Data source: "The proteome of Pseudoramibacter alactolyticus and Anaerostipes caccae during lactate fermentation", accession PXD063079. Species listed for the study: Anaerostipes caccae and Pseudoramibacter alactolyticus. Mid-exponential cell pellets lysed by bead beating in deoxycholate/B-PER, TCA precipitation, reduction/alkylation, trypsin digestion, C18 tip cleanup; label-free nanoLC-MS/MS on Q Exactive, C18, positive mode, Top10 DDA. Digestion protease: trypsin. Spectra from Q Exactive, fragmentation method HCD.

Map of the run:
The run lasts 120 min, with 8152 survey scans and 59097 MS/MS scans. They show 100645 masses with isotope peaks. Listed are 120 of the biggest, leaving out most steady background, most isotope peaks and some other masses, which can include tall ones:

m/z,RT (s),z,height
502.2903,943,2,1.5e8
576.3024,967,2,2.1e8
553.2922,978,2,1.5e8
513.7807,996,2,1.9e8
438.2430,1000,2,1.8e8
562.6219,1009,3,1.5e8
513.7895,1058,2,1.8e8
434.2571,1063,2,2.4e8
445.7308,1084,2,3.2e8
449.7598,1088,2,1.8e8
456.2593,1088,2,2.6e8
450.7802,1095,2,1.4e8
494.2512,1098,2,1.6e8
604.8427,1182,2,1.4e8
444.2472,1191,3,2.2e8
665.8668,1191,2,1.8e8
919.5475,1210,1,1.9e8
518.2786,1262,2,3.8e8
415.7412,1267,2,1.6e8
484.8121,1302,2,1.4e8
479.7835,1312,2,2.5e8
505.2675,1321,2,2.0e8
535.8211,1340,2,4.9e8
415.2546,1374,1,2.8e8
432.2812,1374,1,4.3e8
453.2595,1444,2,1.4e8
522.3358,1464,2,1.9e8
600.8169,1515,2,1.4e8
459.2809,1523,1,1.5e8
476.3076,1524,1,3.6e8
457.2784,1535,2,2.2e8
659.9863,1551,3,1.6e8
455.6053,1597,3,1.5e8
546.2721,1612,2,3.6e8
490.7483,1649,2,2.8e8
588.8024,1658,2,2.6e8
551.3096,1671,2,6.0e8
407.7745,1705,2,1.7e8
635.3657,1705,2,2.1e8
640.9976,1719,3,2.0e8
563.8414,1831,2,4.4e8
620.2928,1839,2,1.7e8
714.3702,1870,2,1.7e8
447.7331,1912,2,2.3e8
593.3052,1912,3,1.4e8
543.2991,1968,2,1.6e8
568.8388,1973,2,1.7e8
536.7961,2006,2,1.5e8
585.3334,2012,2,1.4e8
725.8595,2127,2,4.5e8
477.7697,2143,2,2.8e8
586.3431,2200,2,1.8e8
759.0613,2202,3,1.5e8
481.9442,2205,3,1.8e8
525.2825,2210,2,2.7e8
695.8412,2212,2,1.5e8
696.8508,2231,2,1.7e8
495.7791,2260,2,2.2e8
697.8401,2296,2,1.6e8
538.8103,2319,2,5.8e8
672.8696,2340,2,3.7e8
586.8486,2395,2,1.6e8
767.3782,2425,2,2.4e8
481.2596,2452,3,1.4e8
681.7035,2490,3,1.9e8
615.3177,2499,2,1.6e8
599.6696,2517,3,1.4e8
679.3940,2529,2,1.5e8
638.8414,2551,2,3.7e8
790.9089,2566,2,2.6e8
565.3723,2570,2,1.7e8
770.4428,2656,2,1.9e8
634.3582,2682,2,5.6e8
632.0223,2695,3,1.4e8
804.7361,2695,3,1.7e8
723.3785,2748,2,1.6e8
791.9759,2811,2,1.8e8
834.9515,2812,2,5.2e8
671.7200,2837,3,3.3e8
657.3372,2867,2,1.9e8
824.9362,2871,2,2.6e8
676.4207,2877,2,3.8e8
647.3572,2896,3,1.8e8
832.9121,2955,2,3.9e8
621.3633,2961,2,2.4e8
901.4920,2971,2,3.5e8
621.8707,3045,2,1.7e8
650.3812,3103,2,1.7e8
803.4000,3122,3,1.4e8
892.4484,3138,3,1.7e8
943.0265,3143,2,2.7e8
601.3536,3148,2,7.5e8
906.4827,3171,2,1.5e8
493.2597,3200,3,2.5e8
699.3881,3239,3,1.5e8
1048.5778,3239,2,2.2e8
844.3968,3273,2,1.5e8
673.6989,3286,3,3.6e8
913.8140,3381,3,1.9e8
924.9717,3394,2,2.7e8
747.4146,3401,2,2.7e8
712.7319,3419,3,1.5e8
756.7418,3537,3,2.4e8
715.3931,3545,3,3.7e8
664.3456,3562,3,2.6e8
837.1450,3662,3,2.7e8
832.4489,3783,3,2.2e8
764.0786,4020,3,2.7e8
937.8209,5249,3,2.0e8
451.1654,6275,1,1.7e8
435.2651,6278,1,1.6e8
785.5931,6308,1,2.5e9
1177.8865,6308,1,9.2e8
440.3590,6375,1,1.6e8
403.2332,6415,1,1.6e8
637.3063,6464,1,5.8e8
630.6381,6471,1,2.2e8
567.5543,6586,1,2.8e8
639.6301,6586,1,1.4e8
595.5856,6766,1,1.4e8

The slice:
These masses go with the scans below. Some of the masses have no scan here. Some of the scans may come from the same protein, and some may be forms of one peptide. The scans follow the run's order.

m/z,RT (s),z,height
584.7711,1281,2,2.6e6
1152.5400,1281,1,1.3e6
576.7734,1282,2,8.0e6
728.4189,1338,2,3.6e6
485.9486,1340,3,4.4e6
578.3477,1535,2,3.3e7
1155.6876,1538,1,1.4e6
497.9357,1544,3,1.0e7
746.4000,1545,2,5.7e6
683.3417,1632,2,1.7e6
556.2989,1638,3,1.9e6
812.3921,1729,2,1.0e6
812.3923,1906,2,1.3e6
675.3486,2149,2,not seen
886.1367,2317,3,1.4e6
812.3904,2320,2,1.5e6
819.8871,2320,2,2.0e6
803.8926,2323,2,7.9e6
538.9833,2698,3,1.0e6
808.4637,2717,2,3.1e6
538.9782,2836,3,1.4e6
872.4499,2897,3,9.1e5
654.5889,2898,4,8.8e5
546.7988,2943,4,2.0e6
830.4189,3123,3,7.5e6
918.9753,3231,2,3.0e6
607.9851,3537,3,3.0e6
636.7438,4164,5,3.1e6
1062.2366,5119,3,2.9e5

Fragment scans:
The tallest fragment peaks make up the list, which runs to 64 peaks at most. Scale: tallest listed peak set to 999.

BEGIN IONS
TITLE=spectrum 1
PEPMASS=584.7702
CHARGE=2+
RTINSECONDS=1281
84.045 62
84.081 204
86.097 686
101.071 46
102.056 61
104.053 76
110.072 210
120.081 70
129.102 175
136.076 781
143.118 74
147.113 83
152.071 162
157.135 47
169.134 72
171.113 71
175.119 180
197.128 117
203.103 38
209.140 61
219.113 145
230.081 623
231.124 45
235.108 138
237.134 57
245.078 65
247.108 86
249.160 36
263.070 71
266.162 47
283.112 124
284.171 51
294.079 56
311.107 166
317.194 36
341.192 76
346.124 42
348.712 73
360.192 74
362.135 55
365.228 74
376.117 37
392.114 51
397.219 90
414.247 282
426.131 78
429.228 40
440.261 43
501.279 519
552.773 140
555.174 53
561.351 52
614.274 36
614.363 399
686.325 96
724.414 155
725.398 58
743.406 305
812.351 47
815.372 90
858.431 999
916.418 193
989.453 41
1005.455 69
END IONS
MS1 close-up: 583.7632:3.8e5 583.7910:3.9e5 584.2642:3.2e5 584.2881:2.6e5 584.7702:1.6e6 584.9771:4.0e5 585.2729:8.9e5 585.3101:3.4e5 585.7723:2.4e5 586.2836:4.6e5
Peak labels: 858.43 -> y8, 136.08 -> immonium Y, 86.10 -> immonium L/I, 501.28 -> y5, 614.36 -> y6, 743.41 -> y7, 414.25 -> y4, 175.12 -> y1, 311.11 -> b2, 552.77 -> precursor-CH4SO^2+, 283.11 -> a2, 397.22 -> y4-NH3, 247.11 -> b2-CH4SO, 426.13 -> b3, 104.05 -> immonium M, 263.07 -> internal M[Oxidation]D, 245.08 -> internal DE, 84.05 -> immonium E-H2O, 102.06 -> immonium E, 725.40 -> y7-H2O, 362.14 -> b3-CH4SO, 555.17 -> b4, 392.11 -> internal M[Oxidation]DE, 317.19 -> y3
Putative peptide: YM[Oxidation]DELSPAAR
Est. probability: 0.99

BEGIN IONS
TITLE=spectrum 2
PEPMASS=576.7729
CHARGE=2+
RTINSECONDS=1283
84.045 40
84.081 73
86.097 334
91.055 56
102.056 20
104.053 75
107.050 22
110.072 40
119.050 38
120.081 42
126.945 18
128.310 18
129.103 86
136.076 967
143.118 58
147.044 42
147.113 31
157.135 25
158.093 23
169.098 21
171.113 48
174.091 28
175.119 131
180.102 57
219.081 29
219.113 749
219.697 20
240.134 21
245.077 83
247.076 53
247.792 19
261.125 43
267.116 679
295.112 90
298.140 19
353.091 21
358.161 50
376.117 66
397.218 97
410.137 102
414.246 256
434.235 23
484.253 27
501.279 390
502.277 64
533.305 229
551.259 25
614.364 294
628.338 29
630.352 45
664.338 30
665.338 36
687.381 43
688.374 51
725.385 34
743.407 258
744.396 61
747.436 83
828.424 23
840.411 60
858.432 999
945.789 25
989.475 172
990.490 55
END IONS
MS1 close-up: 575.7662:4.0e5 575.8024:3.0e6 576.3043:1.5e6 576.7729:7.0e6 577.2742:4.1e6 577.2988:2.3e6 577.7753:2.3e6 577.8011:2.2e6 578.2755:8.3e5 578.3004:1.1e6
Relative to scan 1, this peptide measures about 15.99 Da lighter. Recurring here: scan 1's y1, y4, y5, y6, y7 and y8. Moved by the same mass: scan 1's b2 to 295.11, b3 to 410.14.
Peak labels: 858.43 -> y8, 136.08 -> immonium Y, 267.12 -> a2, 501.28 -> y5, 86.10 -> immonium L/I, 614.36 -> y6, 743.41 -> y7, 414.25 -> y4, 989.48 -> y9, 175.12 -> y1, 410.14 -> b3, 397.22 -> y4-NH3, 295.11 -> b2, 245.08 -> internal DE, 104.05 -> immonium M, 376.12 -> internal MDE, 247.08 -> internal MD, 358.16 -> internal DEL, 84.05 -> immonium E-H2O, 219.08 -> internal MD-CO, 484.25 -> y5-NH3, 158.09 -> y1-NH3, 169.10 -> internal PA, 240.13 -> internal PAA, 102.06 -> immonium E
Putative peptide: YMDELSPAAR
Est. probability: 0.99

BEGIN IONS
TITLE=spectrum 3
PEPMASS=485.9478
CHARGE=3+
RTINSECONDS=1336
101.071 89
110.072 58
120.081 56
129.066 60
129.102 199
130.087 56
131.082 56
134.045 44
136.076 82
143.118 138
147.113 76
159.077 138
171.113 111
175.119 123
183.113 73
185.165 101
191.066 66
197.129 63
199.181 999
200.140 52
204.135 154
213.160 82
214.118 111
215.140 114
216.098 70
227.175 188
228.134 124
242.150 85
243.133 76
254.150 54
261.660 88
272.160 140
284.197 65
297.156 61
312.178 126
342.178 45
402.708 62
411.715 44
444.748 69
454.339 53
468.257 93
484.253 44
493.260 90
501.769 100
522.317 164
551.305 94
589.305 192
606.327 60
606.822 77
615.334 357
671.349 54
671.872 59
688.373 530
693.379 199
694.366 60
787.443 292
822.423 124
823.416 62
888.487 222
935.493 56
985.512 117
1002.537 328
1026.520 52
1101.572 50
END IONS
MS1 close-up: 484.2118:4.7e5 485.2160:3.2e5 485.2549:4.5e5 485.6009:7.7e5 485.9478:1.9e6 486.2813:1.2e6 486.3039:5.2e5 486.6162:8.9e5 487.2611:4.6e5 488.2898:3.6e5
Peak labels: 199.18 -> a2, 688.37 -> y6, 615.33 -> y12^2+, 1002.54 -> y9, 787.44 -> y7, 888.49 -> y8, 129.10 -> y1-H2O, 589.31 -> y5, 227.18 -> b2, 204.14 -> y2, 143.12 -> internal IG-CO, 228.13 -> internal GAV, 985.51 -> y9-NH3, 214.12 -> internal VN, 171.11 -> internal IG, 501.77 -> y9^2+, 551.31 -> y10^2+, 493.26 -> y9-NH3^2+, 101.07 -> internal GA-CO, 242.15 -> internal IGA, 606.82 -> y12-NH3^2+, 147.11 -> y1, 216.10 -> internal NT, 444.75 -> y8^2+, 284.20 -> b3, 606.33 -> y12-H2O^2+, 129.07 -> internal GA, 671.87 -> y13^2+, 130.09 -> y1-NH3, 671.35 -> y6-NH3, 342.18 -> internal GAVN
Putative peptide: LIGAVNTVVNRDGK
Est. probability: 0.99

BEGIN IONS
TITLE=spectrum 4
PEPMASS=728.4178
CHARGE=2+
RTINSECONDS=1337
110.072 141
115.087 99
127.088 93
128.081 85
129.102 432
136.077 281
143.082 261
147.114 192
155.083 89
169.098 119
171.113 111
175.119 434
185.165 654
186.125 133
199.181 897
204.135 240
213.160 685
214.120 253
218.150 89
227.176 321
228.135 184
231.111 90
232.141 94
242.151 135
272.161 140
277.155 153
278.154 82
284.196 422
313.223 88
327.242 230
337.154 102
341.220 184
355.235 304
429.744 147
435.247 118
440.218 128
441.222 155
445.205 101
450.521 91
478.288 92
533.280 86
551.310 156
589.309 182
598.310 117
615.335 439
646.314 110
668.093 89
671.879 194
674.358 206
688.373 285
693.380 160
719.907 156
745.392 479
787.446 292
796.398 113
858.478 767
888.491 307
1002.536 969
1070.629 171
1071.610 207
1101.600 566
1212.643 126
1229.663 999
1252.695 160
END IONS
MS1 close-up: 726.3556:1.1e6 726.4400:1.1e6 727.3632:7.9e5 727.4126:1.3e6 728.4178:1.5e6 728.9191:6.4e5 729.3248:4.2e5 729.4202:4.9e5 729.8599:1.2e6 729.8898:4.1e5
The same neutral mass as scan 3, in a different charge state and at about the same time. The peaks in common include scan 3's y5, y6, y7, y8, y9, y10^2+, y12^2+ and y13^2+.
Peak labels: 1229.66 -> y12, 1002.54 -> y9, 199.18 -> a2, 1101.60 -> y10, 615.34 -> y12^2+, 129.10 -> y1-H2O, 284.20 -> b3, 227.18 -> b2, 888.49 -> y8, 355.24 -> b4, 787.45 -> y7, 688.37 -> y6, 214.12 -> internal VN, 204.14 -> y2, 327.24 -> a4, 671.88 -> y13^2+, 147.11 -> y1, 228.14 -> internal GAV, 341.22 -> internal IGAV, 589.31 -> y5, 1252.70 -> b12, 719.91 -> precursor-NH3^2+, 551.31 -> y10^2+, 242.15 -> internal IGA, 186.13 -> y2-H2O, 1212.64 -> y12-NH3, 171.11 -> internal IG
Putative peptide: LIGAVNTVVNRDGK
Est. probability: 0.99

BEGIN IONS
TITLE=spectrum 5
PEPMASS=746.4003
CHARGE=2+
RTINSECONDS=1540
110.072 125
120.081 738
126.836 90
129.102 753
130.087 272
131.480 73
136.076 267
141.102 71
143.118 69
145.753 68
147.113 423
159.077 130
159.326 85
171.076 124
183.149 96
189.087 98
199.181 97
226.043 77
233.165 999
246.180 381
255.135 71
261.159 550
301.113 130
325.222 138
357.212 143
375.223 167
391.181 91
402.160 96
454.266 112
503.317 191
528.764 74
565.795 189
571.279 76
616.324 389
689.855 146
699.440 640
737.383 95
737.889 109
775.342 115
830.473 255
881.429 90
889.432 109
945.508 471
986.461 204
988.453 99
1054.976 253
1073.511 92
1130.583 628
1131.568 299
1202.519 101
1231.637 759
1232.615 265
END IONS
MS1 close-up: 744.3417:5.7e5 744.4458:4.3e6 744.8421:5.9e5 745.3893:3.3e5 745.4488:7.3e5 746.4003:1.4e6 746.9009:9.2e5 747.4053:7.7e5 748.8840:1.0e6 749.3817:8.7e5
Peak labels: 233.17 -> a2, 1231.64 -> y11, 129.10 -> y1-H2O, 120.08 -> immonium F, 699.44 -> y6, 1130.58 -> y10, 261.16 -> b2, 945.51 -> y8, 147.11 -> y1, 616.32 -> y11^2+, 246.18 -> y2, 130.09 -> y1-NH3, 830.47 -> y7, 503.32 -> y4, 565.80 -> y10^2+, 375.22 -> y3, 689.86 -> y12^2+, 357.21 -> y3-H2O, 325.22 -> internal PVK, 159.08 -> internal TG, 301.11 -> internal GQD, 775.34 -> b7-H2O, 454.27 -> internal PVKE, 737.89 -> precursor-NH3^2+, 402.16 -> internal TGQD, 737.38 -> precursor-H2O^2+
Putative peptide: LFTGQDMPVKEVK
Est. probability: 0.99

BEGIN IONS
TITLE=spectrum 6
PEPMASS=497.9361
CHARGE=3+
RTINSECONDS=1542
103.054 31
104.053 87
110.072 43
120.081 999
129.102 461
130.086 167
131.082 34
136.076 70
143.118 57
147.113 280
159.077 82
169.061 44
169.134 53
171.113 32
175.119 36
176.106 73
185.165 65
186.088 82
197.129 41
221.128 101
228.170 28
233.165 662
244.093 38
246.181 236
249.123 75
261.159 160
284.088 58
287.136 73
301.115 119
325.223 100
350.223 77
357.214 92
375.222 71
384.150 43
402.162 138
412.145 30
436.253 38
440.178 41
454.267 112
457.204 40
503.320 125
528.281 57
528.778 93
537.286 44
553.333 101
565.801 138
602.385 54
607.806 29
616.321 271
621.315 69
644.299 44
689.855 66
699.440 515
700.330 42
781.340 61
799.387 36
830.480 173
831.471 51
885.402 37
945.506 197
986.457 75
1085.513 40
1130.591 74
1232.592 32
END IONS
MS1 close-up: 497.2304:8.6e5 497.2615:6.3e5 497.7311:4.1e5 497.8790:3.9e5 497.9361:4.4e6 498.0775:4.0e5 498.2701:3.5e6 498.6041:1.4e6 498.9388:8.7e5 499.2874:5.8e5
The same neutral mass as scan 5, at another charge and at about the same time. Shared peaks include that scan's y4, y6, y7, y8, y10, y10^2+, y11^2+ and y12^2+.
Peak labels: 120.08 -> immonium F, 233.17 -> a2, 699.44 -> y6, 129.10 -> y1-H2O, 147.11 -> y1, 616.32 -> y11^2+, 246.18 -> y2, 945.51 -> y8, 830.48 -> y7, 130.09 -> y1-NH3, 261.16 -> b2, 565.80 -> y10^2+, 402.16 -> internal TGQD, 503.32 -> y4, 301.12 -> internal GQD, 454.27 -> internal PVKE, 221.13 -> internal FT-CO, 553.33 -> internal PVKEV, 325.22 -> internal PVK, 528.78 -> y9-NH3^2+, 357.21 -> y3-H2O, 104.05 -> immonium M, 159.08 -> internal TG, 186.09 -> internal GQ, 350.22 -> y6^2+, 249.12 -> internal FT, 1130.59 -> y10, 287.14 -> internal TGQ, 375.22 -> y3, 689.86 -> y12^2+, 528.28 -> y9-H2O^2+, 602.39 -> y5, 169.13 -> internal PV-CO, 644.30 -> b6-H2O, 537.29 -> y9^2+, 197.13 -> internal PV, 244.09 -> internal QD, 131.08 -> internal TG-CO, 607.81 -> y11-NH3^2+, 228.17 -> y2-H2O
Putative peptide: LFTGQDMPVKEVK
Est. probability: 0.99

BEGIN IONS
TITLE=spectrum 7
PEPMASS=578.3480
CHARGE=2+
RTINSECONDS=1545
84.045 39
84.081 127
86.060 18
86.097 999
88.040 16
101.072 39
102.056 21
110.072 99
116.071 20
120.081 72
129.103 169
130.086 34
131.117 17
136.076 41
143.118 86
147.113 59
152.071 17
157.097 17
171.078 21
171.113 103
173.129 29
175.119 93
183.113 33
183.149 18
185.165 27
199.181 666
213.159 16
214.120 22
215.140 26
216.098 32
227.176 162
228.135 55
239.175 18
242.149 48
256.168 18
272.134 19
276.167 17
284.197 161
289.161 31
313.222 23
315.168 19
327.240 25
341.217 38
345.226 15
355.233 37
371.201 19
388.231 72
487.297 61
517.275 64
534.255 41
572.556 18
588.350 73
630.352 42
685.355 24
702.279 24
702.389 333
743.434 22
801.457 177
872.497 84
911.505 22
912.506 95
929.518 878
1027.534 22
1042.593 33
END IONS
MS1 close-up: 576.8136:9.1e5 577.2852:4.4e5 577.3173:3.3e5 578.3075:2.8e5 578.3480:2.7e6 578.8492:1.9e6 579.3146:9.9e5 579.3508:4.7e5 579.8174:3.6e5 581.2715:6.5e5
Against scan 4, the neutral mass is about 300.14 Da lighter. Shared peaks include scan 4's b2, b3 and b4. Shifted by that mass: that scan's y5 to 289.16 (y2 here), y6 to 388.23 (y3 here), y7 to 487.30 (y4 here), y8 to 588.35 (y5 here), y9 to 702.39 (y6 here).
Peak labels: 86.10 -> immonium L/I, 929.52 -> y9, 199.18 -> a2, 702.39 -> y6, 801.46 -> y7, 227.18 -> b2, 284.20 -> b3, 171.11 -> internal IG, 175.12 -> y1, 143.12 -> internal IG-CO, 872.50 -> y8, 588.35 -> y5, 388.23 -> y3, 487.30 -> y4, 228.14 -> internal GAV, 242.15 -> internal IGA, 341.22 -> internal IGAV, 355.23 -> b4, 1042.59 -> y10, 216.10 -> internal NT, 289.16 -> y2, 327.24 -> a4, 685.36 -> y6-NH3, 911.51 -> y9-H2O, 214.12 -> internal VN, 272.13 -> y2-NH3, 315.17 -> internal VNT, 371.20 -> y3-NH3
Putative peptide: LIGAVNTVVNR
Est. probability: 0.99

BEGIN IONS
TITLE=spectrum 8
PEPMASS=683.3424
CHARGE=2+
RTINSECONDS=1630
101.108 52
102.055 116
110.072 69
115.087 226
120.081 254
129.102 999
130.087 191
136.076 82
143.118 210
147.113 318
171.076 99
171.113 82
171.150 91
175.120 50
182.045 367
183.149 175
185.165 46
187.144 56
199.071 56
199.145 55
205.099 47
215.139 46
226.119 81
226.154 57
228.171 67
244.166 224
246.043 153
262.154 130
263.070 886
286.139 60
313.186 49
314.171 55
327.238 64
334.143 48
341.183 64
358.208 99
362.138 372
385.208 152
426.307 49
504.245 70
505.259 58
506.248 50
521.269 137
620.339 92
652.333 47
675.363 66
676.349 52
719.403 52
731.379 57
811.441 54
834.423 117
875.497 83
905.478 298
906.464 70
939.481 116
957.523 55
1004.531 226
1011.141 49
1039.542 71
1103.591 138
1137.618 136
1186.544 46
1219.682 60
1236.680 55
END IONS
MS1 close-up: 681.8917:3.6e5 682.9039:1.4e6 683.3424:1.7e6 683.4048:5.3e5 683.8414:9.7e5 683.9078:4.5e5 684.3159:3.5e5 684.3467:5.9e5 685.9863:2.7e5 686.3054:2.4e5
Peak labels: 129.10 -> y1-H2O, 263.07 -> b2, 362.14 -> b3, 147.11 -> y1, 905.48 -> y8, 1004.53 -> y9, 244.17 -> y2, 130.09 -> y1-NH3, 385.21 -> internal VVAD, 1103.59 -> y10, 521.27 -> y4, 834.42 -> y7, 358.21 -> y3, 620.34 -> y5, 136.08 -> immonium Y, 504.25 -> y4-NH3, 341.18 -> y3-NH3, 286.14 -> internal VAD, 226.15 -> y2-H2O, 199.07 -> b2-CH4SO, 314.17 -> internal DVV, 719.40 -> y6, 101.11 -> immonium K, 334.14 -> a3
Putative peptide: DM[Oxidation]VVADVVYNPK
Est. probability: 0.99

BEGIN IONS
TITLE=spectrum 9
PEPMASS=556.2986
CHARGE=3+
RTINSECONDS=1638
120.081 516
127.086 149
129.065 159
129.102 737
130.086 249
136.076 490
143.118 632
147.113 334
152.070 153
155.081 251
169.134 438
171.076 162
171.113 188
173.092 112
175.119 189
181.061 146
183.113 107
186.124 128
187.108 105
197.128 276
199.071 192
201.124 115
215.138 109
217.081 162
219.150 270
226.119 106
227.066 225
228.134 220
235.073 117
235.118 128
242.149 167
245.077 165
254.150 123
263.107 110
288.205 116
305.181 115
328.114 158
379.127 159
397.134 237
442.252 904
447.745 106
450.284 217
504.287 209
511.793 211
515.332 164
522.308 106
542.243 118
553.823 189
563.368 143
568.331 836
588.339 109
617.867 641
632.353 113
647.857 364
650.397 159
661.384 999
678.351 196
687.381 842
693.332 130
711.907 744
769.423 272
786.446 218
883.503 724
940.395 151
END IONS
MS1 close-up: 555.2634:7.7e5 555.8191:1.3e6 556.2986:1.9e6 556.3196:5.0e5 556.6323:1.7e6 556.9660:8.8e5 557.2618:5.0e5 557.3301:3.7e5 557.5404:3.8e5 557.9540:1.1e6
Peak labels: 661.38 -> y11^2+, 568.33 -> y9^2+, 711.91 -> y12^2+, 129.10 -> y1-H2O, 617.87 -> y10^2+, 120.08 -> immonium F, 147.11 -> y1, 769.42 -> y13^2+, 130.09 -> y1-NH3, 227.07 -> b2-H2O, 450.28 -> y3, 511.79 -> y8^2+, 245.08 -> b2, 217.08 -> a2, 650.40 -> y5, 328.11 -> b3-H2O, 563.37 -> y4
Putative peptide: EDTSVIRDTSLFRK
Est. probability: 0.99
Likely co-fragmented peptide: AGVPVGDALVGR, 2+, precursor 555.82. Ions: 129.07 -> b2, 175.12 -> y1, 228.13 -> b3, 515.33 -> y5, 687.38 -> y7, 786.45 -> y8, 883.50 -> y9

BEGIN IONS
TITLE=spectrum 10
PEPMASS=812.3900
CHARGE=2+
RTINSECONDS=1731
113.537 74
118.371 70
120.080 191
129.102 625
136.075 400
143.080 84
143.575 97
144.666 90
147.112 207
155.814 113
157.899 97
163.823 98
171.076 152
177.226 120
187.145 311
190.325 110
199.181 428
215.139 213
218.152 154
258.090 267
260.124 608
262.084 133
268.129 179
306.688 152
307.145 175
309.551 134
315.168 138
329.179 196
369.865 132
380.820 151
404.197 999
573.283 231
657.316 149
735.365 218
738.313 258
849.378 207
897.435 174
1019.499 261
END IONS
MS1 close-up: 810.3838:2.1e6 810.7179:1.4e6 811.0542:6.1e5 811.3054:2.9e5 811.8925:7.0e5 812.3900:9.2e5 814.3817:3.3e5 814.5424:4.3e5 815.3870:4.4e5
Peak labels: 404.20 -> y3, 129.10 -> y1-H2O, 187.15 -> a2, 1019.50 -> y9, 735.37 -> y6, 215.14 -> b2, 147.11 -> y1, 329.18 -> b3, 307.15 -> y2, 315.17 -> internal NVT
Putative peptide: TLNM[Oxidation]QGLNVTMPC[Carbamidomethyl]K at M+1
Est. probability: 0.98

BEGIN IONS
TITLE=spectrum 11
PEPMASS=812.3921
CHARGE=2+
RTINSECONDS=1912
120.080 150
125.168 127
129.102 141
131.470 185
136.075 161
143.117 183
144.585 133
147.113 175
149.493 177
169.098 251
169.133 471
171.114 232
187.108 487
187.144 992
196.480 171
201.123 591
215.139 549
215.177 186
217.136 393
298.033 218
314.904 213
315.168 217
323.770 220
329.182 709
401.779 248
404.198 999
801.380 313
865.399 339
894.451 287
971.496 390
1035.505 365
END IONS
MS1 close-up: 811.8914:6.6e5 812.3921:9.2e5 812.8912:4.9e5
Peak labels: 404.20 -> y3, 187.14 -> a2, 329.18 -> b3, 201.12 -> internal VT, 215.14 -> b2, 971.50 -> b9, 1035.51 -> y9, 865.40 -> y7, 171.11 -> internal GL, 315.17 -> internal NVT, 143.12 -> internal GL-CO, 147.11 -> y1, 129.10 -> y1-H2O
Putative peptide: TLNMQGLNVTM[Oxidation]PC[Carbamidomethyl]K at M+1
Est. probability: 0.99

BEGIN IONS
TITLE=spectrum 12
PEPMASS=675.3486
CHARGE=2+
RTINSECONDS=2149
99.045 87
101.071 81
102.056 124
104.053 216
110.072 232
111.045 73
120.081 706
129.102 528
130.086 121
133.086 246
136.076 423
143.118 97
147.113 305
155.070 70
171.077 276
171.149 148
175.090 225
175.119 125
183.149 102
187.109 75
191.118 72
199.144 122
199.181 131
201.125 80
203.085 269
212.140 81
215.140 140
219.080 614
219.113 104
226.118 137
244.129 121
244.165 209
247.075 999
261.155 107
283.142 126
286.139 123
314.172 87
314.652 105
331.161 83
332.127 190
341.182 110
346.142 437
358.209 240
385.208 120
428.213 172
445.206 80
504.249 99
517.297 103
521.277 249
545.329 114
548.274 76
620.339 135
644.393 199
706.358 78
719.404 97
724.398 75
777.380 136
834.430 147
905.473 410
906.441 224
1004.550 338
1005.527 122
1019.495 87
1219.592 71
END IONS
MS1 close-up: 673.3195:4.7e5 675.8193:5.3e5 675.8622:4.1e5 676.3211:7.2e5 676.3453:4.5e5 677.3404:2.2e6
Against scan 8, this peptide measures about 15.99 Da lighter. The peaks in common include that scan's y2, y3, y4, y5, y6, y7, y8 and y9. Shifted by that mass: that scan's b2 to 247.08, b3 to 346.14.
Peak labels: 247.08 -> b2, 219.08 -> a2, 129.10 -> y1-H2O, 346.14 -> b3, 136.08 -> immonium Y, 905.47 -> y8, 1004.55 -> y9, 147.11 -> y1, 521.28 -> y4, 358.21 -> y3, 104.05 -> immonium M, 244.17 -> y2, 171.15 -> internal VV-CO, 834.43 -> y7, 620.34 -> y5, 286.14 -> internal VAD, 199.14 -> internal VV, 130.09 -> y1-NH3, 385.21 -> internal VVAD, 341.18 -> y3-NH3, 504.25 -> y4-NH3, 719.40 -> y6, 314.17 -> internal DVV, 445.21 -> b4
Putative peptide: DMVVADVVYNPK
Est. probability: 0.90

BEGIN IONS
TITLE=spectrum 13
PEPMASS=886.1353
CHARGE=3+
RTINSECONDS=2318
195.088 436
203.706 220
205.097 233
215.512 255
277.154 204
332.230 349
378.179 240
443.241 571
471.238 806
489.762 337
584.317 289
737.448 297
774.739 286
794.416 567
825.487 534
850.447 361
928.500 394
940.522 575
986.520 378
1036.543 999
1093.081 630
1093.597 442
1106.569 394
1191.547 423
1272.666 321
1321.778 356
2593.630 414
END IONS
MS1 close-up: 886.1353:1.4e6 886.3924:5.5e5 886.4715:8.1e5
Peak labels: 1036.54 -> y20^2+, 471.24 -> b4, 1093.08 -> y21^2+, 940.52 -> y9, 443.24 -> a4, 825.49 -> y8, 195.09 -> internal GH, 928.50 -> y18^2+, 332.23 -> y3, 584.32 -> b5, 774.74 -> y22^3+, 205.10 -> internal GF, 277.15 -> b2
Putative peptide: LYGHITDGEGFVANLKDHGVSIGKK at M+1
Est. probability: 0.90

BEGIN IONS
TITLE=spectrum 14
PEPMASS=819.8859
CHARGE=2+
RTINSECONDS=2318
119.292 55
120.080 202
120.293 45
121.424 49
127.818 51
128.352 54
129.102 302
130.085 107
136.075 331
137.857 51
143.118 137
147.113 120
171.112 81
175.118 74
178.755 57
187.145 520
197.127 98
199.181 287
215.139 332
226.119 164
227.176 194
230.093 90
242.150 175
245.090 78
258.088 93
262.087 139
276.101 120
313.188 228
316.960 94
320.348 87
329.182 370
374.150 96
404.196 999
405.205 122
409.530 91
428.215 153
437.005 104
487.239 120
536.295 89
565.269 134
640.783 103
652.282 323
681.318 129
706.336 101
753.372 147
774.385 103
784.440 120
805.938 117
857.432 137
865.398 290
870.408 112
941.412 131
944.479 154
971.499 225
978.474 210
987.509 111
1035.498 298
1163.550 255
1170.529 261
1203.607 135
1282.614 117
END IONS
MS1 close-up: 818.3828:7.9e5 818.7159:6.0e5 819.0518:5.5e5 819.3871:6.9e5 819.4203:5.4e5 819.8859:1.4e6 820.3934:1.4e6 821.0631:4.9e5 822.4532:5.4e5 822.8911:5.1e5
Peak labels: 404.20 -> y3, 187.15 -> a2, 329.18 -> b3, 215.14 -> b2, 652.28 -> y5, 129.10 -> y1-H2O, 1035.50 -> y9, 865.40 -> y7, 1163.55 -> y10, 971.50 -> y9-CH4SO, 978.47 -> y8, 262.09 -> internal NM[Oxidation], 143.12 -> internal GL-CO, 147.11 -> y1, 276.10 -> internal M[Oxidation]Q, 870.41 -> b8-H2O, 987.51 -> b9, 130.09 -> y1-NH3, 774.39 -> b7, 197.13 -> b2-H2O, 171.11 -> internal GL
Putative peptide: TLNM[Oxidation]QGLNVTM[Oxidation]PC[Carbamidomethyl]K
Est. probability: 0.99

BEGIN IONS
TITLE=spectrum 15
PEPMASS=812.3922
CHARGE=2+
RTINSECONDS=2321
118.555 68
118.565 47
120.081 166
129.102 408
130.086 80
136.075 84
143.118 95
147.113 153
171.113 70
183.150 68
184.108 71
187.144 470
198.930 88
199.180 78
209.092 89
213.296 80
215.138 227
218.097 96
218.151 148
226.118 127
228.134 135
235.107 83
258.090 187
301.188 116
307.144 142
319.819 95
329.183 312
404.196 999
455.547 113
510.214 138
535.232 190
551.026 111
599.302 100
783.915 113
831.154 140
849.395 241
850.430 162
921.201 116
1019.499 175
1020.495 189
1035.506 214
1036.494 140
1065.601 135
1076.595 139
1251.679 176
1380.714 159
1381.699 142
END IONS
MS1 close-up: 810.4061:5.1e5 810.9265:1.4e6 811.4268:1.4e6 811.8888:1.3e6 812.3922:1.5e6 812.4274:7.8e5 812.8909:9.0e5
Peak labels: 404.20 -> y3, 187.14 -> a2, 129.10 -> y1-H2O, 329.18 -> b3, 849.40 -> y7, 215.14 -> b2, 535.23 -> y4, 1020.50 -> y9 isotope, 258.09 -> internal PC[Carbamidomethyl], 1019.50 -> y9, 147.11 -> y1, 307.14 -> y2, 228.13 -> internal LN, 301.19 -> a3, 143.12 -> internal GL-CO, 130.09 -> y1-NH3, 171.11 -> internal GL
Putative peptide: TLNM[Oxidation]QGLNVTMPC[Carbamidomethyl]K at M+1
Est. probability: 0.99

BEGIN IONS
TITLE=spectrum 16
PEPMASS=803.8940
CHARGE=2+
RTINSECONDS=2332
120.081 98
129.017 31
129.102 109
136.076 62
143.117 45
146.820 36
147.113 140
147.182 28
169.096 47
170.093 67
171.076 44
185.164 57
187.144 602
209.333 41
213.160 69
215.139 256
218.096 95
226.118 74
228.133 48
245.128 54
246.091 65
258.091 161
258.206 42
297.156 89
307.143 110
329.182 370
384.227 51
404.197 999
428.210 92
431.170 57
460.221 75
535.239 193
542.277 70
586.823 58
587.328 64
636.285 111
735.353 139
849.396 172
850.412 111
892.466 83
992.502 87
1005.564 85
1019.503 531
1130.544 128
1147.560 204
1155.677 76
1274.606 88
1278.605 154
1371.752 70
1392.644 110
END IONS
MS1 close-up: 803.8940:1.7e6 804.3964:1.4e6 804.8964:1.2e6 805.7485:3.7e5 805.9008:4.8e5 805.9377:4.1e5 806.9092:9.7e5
Compared with scan 14, the neutral mass is about 31.98 Da lighter. Recurring here: that scan's b2, b3, y1 and y3.
Peak labels: 404.20 -> y3, 187.14 -> a2, 1019.50 -> y9, 329.18 -> b3, 215.14 -> b2, 1147.56 -> y10, 535.24 -> y4, 849.40 -> y7, 258.09 -> internal PC[Carbamidomethyl], 1278.61 -> y11, 147.11 -> y1, 735.35 -> y6, 1130.54 -> y10-NH3, 636.29 -> y5, 307.14 -> y2, 1392.64 -> y12, 129.10 -> y1-H2O, 218.10 -> internal NM-CO, 460.22 -> b4, 246.09 -> internal NM, 431.17 -> internal NMQG, 384.23 -> internal GLNV, 228.13 -> internal LN
Putative peptide: TLNMQGLNVTMPC[Carbamidomethyl]K
Est. probability: 0.99

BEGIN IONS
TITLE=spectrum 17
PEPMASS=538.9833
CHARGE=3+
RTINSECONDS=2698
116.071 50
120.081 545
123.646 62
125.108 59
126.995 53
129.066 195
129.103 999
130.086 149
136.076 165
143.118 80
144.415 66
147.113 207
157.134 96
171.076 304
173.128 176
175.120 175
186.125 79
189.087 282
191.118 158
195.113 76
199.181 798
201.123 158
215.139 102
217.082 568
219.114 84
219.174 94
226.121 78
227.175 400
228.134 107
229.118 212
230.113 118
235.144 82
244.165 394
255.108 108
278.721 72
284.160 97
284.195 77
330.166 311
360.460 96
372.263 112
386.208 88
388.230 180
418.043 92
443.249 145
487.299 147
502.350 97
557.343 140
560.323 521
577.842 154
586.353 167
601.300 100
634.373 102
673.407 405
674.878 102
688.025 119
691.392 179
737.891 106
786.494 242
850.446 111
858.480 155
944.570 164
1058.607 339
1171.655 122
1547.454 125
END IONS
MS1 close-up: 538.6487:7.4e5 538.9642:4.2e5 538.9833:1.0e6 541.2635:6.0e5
Peak labels: 129.10 -> y1-H2O, 217.08 -> b2, 560.32 -> y5, 673.41 -> y6, 244.17 -> y2, 1058.61 -> y10, 330.17 -> b3, 189.09 -> a2, 786.49 -> y7, 147.11 -> y1, 586.35 -> y11^2+, 944.57 -> y9, 577.84 -> y11-NH3^2+, 130.09 -> y1-NH3, 443.25 -> b4, 372.26 -> y3, 634.37 -> y12-NH3^2+, 284.20 -> internal LLG
Putative peptide: TDILINGTLLGMKPK at M+1
Est. probability: 0.99

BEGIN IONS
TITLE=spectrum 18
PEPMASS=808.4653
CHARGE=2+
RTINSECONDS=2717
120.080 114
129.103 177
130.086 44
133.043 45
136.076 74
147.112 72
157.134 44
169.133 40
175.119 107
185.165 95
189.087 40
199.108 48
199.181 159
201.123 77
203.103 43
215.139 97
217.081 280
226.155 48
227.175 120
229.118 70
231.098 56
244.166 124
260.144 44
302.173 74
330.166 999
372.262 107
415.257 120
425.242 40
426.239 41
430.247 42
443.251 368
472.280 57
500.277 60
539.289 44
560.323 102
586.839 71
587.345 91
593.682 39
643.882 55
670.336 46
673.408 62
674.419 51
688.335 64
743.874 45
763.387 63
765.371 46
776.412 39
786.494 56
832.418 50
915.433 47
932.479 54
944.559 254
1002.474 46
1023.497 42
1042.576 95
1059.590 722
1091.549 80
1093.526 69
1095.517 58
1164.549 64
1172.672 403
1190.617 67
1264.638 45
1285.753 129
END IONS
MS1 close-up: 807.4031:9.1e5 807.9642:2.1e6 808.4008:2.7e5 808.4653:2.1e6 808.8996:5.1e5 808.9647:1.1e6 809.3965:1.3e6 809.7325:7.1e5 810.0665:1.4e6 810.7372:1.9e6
Peak labels: 330.17 -> b3, 1059.59 -> y10, 1172.67 -> y11, 443.25 -> b4, 217.08 -> b2, 944.56 -> y9, 129.10 -> y1-H2O, 199.18 -> internal IL-CO, 1285.75 -> y12, 244.17 -> y2, 415.26 -> a4, 227.18 -> internal IL, 372.26 -> y3, 560.32 -> y5, 215.14 -> internal TL, 587.35 -> y11^2+ isotope, 201.12 -> internal DI-CO, 302.17 -> a3, 147.11 -> y1, 586.84 -> y11^2+, 229.12 -> internal DI, 673.41 -> y6, 786.49 -> y7, 226.16 -> y2-H2O, 130.09 -> y1-NH3, 260.14 -> internal MK, 430.25 -> internal LGMK, 425.24 -> b4-H2O, 189.09 -> a2
Putative peptide: TDILIN[Deamidated]GTLLGMKPK at M+1
Est. probability: 0.90

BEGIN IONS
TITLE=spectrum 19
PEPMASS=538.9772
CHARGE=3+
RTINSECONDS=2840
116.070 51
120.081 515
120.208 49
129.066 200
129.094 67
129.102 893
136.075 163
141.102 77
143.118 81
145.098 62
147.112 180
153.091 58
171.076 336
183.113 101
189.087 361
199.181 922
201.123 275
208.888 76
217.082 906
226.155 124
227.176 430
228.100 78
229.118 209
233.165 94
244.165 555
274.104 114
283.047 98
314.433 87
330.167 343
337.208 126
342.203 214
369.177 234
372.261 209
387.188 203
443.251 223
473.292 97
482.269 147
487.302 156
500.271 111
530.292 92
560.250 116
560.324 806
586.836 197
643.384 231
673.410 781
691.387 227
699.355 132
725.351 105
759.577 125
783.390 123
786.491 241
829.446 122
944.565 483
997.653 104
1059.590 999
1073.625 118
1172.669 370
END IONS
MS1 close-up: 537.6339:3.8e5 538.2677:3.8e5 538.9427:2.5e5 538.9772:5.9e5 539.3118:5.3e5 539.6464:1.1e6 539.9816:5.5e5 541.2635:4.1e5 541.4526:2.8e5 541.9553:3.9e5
Peak labels: 1059.59 -> y10, 199.18 -> internal IL-CO, 217.08 -> b2, 129.10 -> y1-H2O, 560.32 -> y5, 673.41 -> y6, 244.17 -> y2, 944.57 -> y9, 227.18 -> internal IL, 1172.67 -> y11, 189.09 -> a2, 330.17 -> b3, 201.12 -> internal DI-CO, 786.49 -> y7, 643.38 -> y12^2+, 443.25 -> b4, 342.20 -> internal DIL, 372.26 -> y3, 229.12 -> internal DI, 387.19 -> internal IN[Deamidated]GT, 586.84 -> y11^2+, 147.11 -> y1, 337.21 -> y6^2+, 226.16 -> y2-H2O, 274.10 -> internal N[Deamidated]GT, 530.29 -> y10^2+
Putative peptide: TDILIN[Deamidated]GTLLGMKPK
Est. probability: 0.99

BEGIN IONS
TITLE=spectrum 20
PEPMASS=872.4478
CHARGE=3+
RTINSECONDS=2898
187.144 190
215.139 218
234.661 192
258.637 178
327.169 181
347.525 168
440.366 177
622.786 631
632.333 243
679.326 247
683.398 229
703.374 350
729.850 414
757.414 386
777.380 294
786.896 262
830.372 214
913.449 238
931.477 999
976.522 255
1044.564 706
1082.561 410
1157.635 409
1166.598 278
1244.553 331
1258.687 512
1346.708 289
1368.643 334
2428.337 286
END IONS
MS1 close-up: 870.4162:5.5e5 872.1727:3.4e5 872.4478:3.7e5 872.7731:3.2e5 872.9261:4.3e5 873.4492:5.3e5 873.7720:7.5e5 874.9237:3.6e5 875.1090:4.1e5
Peak labels: 931.48 -> y9, 1044.56 -> y10, 622.79 -> b10^2+, 1258.69 -> y12, 729.85 -> b12^2+, 1157.64 -> y11, 757.41 -> b6, 703.37 -> y7, 1244.55 -> b10, 777.38 -> b13-H2O^2+, 679.33 -> b11^2+, 632.33 -> y6, 913.45 -> y9-H2O, 215.14 -> internal IT, 187.14 -> internal IT-CO
Putative peptide: KLREETPDC[Carbamidomethyl]DITLIDLADEAAVK
Est. probability: 0.90

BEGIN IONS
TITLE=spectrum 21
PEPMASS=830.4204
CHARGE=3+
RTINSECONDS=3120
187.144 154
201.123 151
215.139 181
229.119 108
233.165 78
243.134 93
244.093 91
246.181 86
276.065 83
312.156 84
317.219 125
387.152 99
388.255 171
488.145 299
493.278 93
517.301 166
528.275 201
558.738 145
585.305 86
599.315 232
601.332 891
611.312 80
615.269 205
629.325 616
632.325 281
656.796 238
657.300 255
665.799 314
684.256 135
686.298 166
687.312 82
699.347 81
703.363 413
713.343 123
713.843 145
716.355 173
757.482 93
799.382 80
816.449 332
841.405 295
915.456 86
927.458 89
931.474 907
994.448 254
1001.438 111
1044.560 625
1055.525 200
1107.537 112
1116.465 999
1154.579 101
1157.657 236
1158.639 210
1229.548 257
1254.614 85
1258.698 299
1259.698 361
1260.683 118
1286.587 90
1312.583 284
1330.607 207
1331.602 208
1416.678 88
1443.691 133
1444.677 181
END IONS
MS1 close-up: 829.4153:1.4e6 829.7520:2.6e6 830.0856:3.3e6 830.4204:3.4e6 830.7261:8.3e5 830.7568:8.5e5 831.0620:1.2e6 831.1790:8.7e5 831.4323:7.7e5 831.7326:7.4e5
Peak labels: 1116.47 -> b9, 931.47 -> y9, 601.33 -> a5, 1044.56 -> y10, 629.33 -> b5, 703.36 -> y7, 1259.70 -> y12 isotope, 816.45 -> y8, 665.80 -> b11^2+, 488.15 -> internal PDC[Carbamidomethyl]D, 1258.70 -> y12, 841.41 -> b7, 1312.58 -> b11-H2O, 632.33 -> y6, 1229.55 -> b10, 657.30 -> b11-H2O^2+ isotope, 656.80 -> b11-H2O^2+, 1157.66 -> y11, 1331.60 -> b11 isotope, 1330.61 -> b11, 528.28 -> b4, 215.14 -> internal IT, 388.26 -> y4, 517.30 -> y5, 187.14 -> internal IT-CO, 201.12 -> internal DI-CO, 713.84 -> b12-H2O^2+ isotope, 558.74 -> b9^2+, 1443.69 -> b12, 317.22 -> y3, 713.34 -> b12-H2O^2+, 1001.44 -> b8, 229.12 -> internal DI, 387.15 -> internal ADEA, 246.18 -> y2, 276.07 -> internal DC[Carbamidomethyl], 611.31 -> b5-H2O
Putative peptide: LREETPDC[Carbamidomethyl]DITLIDLADEAAVK at M+2
Est. probability: 0.99

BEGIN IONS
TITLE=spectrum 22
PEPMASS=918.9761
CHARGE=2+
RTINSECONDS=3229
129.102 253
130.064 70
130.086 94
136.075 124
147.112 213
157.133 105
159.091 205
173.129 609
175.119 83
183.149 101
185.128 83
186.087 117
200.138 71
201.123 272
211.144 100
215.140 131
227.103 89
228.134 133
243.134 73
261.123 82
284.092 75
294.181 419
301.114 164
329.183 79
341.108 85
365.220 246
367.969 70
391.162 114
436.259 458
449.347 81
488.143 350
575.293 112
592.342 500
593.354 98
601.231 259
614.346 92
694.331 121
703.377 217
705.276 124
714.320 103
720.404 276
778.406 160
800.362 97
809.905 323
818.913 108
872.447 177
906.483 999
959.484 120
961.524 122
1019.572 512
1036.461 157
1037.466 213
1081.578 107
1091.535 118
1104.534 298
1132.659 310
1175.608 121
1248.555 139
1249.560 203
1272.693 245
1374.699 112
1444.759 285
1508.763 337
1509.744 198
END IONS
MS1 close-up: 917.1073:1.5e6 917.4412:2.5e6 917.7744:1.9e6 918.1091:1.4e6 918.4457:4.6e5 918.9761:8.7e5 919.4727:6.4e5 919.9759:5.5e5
Peak labels: 906.48 -> y8, 173.13 -> a2, 1019.57 -> y9, 592.34 -> y6, 436.26 -> y4, 294.18 -> y2, 1508.76 -> y14, 809.91 -> y15-H2O^2+, 1132.66 -> y10, 1444.76 -> y14-CH4SO, 720.40 -> y7, 201.12 -> b2, 129.10 -> y1-H2O, 365.22 -> y3, 703.38 -> y7-NH3, 147.11 -> y1, 159.09 -> immonium W, 301.11 -> internal QGD, 228.13 -> internal VQ, 705.28 -> b7, 186.09 -> internal QG, 818.91 -> y15^2+, 800.36 -> b8-H2O, 130.09 -> y1-NH3, 329.18 -> b3, 200.14 -> internal VQ-CO
Putative peptide: TVQGDGM[Oxidation]LLWQGVAAFK
Est. probability: 0.99

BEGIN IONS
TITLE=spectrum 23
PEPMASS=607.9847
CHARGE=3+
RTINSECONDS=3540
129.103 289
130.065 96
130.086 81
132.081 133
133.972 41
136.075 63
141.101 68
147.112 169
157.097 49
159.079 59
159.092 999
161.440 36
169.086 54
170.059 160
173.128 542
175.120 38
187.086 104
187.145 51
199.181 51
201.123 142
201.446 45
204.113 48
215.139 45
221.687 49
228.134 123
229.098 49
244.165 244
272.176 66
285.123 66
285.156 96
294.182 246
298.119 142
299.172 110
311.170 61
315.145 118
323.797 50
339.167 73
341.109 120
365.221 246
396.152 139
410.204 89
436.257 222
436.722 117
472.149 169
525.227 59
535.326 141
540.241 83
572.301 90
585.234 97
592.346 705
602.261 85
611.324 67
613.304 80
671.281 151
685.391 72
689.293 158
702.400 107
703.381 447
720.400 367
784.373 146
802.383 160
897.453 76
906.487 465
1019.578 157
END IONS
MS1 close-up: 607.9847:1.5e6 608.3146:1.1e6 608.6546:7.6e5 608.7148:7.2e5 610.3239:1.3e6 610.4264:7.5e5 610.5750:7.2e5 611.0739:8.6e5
Peak labels: 159.09 -> immonium W, 592.35 -> y6, 173.13 -> a2, 906.49 -> y8, 703.38 -> y7-NH3, 720.40 -> y7, 129.10 -> y1-H2O, 365.22 -> y3, 294.18 -> y2, 436.26 -> y4, 147.11 -> y1, 802.38 -> b8, 689.29 -> b7, 1019.58 -> y9, 671.28 -> b7-H2O, 784.37 -> b8-H2O, 201.12 -> b2, 535.33 -> y5, 228.13 -> internal VQ, 315.15 -> internal WQ, 299.17 -> internal GVAA, 285.16 -> internal VQG, 540.24 -> b6-H2O, 130.09 -> y1-NH3, 897.45 -> b9-H2O, 311.17 -> b3-H2O, 157.10 -> internal GV
Putative peptide: TVQGDGMLLWQGVAAFK at M+1
Est. probability: 0.99

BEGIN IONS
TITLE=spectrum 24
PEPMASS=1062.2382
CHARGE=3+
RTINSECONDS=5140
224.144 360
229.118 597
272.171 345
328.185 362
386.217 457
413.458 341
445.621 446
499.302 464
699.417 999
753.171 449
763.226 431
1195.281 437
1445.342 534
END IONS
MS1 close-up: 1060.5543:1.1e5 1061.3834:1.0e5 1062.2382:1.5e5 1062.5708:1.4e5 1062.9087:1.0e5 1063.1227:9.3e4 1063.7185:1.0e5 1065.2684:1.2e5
Peak labels: 699.42 -> y6, 229.12 -> b2, 499.30 -> y4, 386.22 -> y3, 328.19 -> b3, 272.17 -> y2
Putative peptide: DIVIFGAGGAATAILVQC[Carbamidomethyl]ALDGANSVTVINPR at M+1
Est. probability: 0.60

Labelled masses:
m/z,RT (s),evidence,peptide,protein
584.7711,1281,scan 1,YM[Oxidation]DELSPAAR,aroE
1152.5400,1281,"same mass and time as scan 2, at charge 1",YMDELSPAAR,aroE
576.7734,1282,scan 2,YMDELSPAAR,aroE
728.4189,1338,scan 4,LIGAVNTVVNRDGK,aroE
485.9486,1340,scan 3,LIGAVNTVVNRDGK,aroE
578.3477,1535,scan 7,LIGAVNTVVNR,aroE
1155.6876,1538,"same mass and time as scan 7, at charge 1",LIGAVNTVVNR,aroE
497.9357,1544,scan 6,LFTGQDMPVKEVK,aroE
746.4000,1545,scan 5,LFTGQDMPVKEVK,aroE
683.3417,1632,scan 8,DM[Oxidation]VVADVVYNPK,aroE
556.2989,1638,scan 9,EDTSVIRDTSLFRK,aroE
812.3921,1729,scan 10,TLNM[Oxidation]QGLNVTMPC[Carbamidomethyl]K at M+1,aroE
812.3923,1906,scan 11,TLNMQGLNVTM[Oxidation]PC[Carbamidomethyl]K at M+1,aroE
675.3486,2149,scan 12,DMVVADVVYNPK,aroE
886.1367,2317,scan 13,LYGHITDGEGFVANLKDHGVSIGKK at M+1,aroE
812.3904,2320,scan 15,TLNM[Oxidation]QGLNVTMPC[Carbamidomethyl]K at M+1,aroE
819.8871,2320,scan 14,TLNM[Oxidation]QGLNVTM[Oxidation]PC[Carbamidomethyl]K,aroE
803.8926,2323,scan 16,TLNMQGLNVTMPC[Carbamidomethyl]K,aroE
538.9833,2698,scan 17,TDILINGTLLGMKPK at M+1,aroE
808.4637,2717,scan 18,TDILIN[Deamidated]GTLLGMKPK at M+1,aroE
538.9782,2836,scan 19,TDILIN[Deamidated]GTLLGMKPK,aroE
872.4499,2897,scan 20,KLREETPDC[Carbamidomethyl]DITLIDLADEAAVK,aroE
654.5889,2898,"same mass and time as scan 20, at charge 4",KLREETPDC[Carbamidomethyl]DITLIDLADEAAVK,aroE
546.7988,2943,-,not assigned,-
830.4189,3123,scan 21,LREETPDC[Carbamidomethyl]DITLIDLADEAAVK at M+2,aroE
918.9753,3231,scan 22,TVQGDGM[Oxidation]LLWQGVAAFK,aroE
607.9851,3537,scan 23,TVQGDGMLLWQGVAAFK at M+1,aroE
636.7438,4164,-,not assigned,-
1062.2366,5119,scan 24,DIVIFGAGGAATAILVQC[Carbamidomethyl]ALDGANSVTVINPR at M+1 (uncertain),"aroE, if the peptide is right"

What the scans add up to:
- Scans 1, 2, 3, 4, 5, 6, 7, 8, 9, 10, 11, 12, 13, 14, 15, 16, 17, 18, 19, 20, 21, 22 and 23: 12 peptides of Shikimate dehydrogenase (NADP(+)) (aroE, B0ME96, Anaerostipes caccae). These scans cover residues 60-73, 79-127, 172-194, 200-240 and 255-284 of its 289 residues. Scan 24 may belong here too.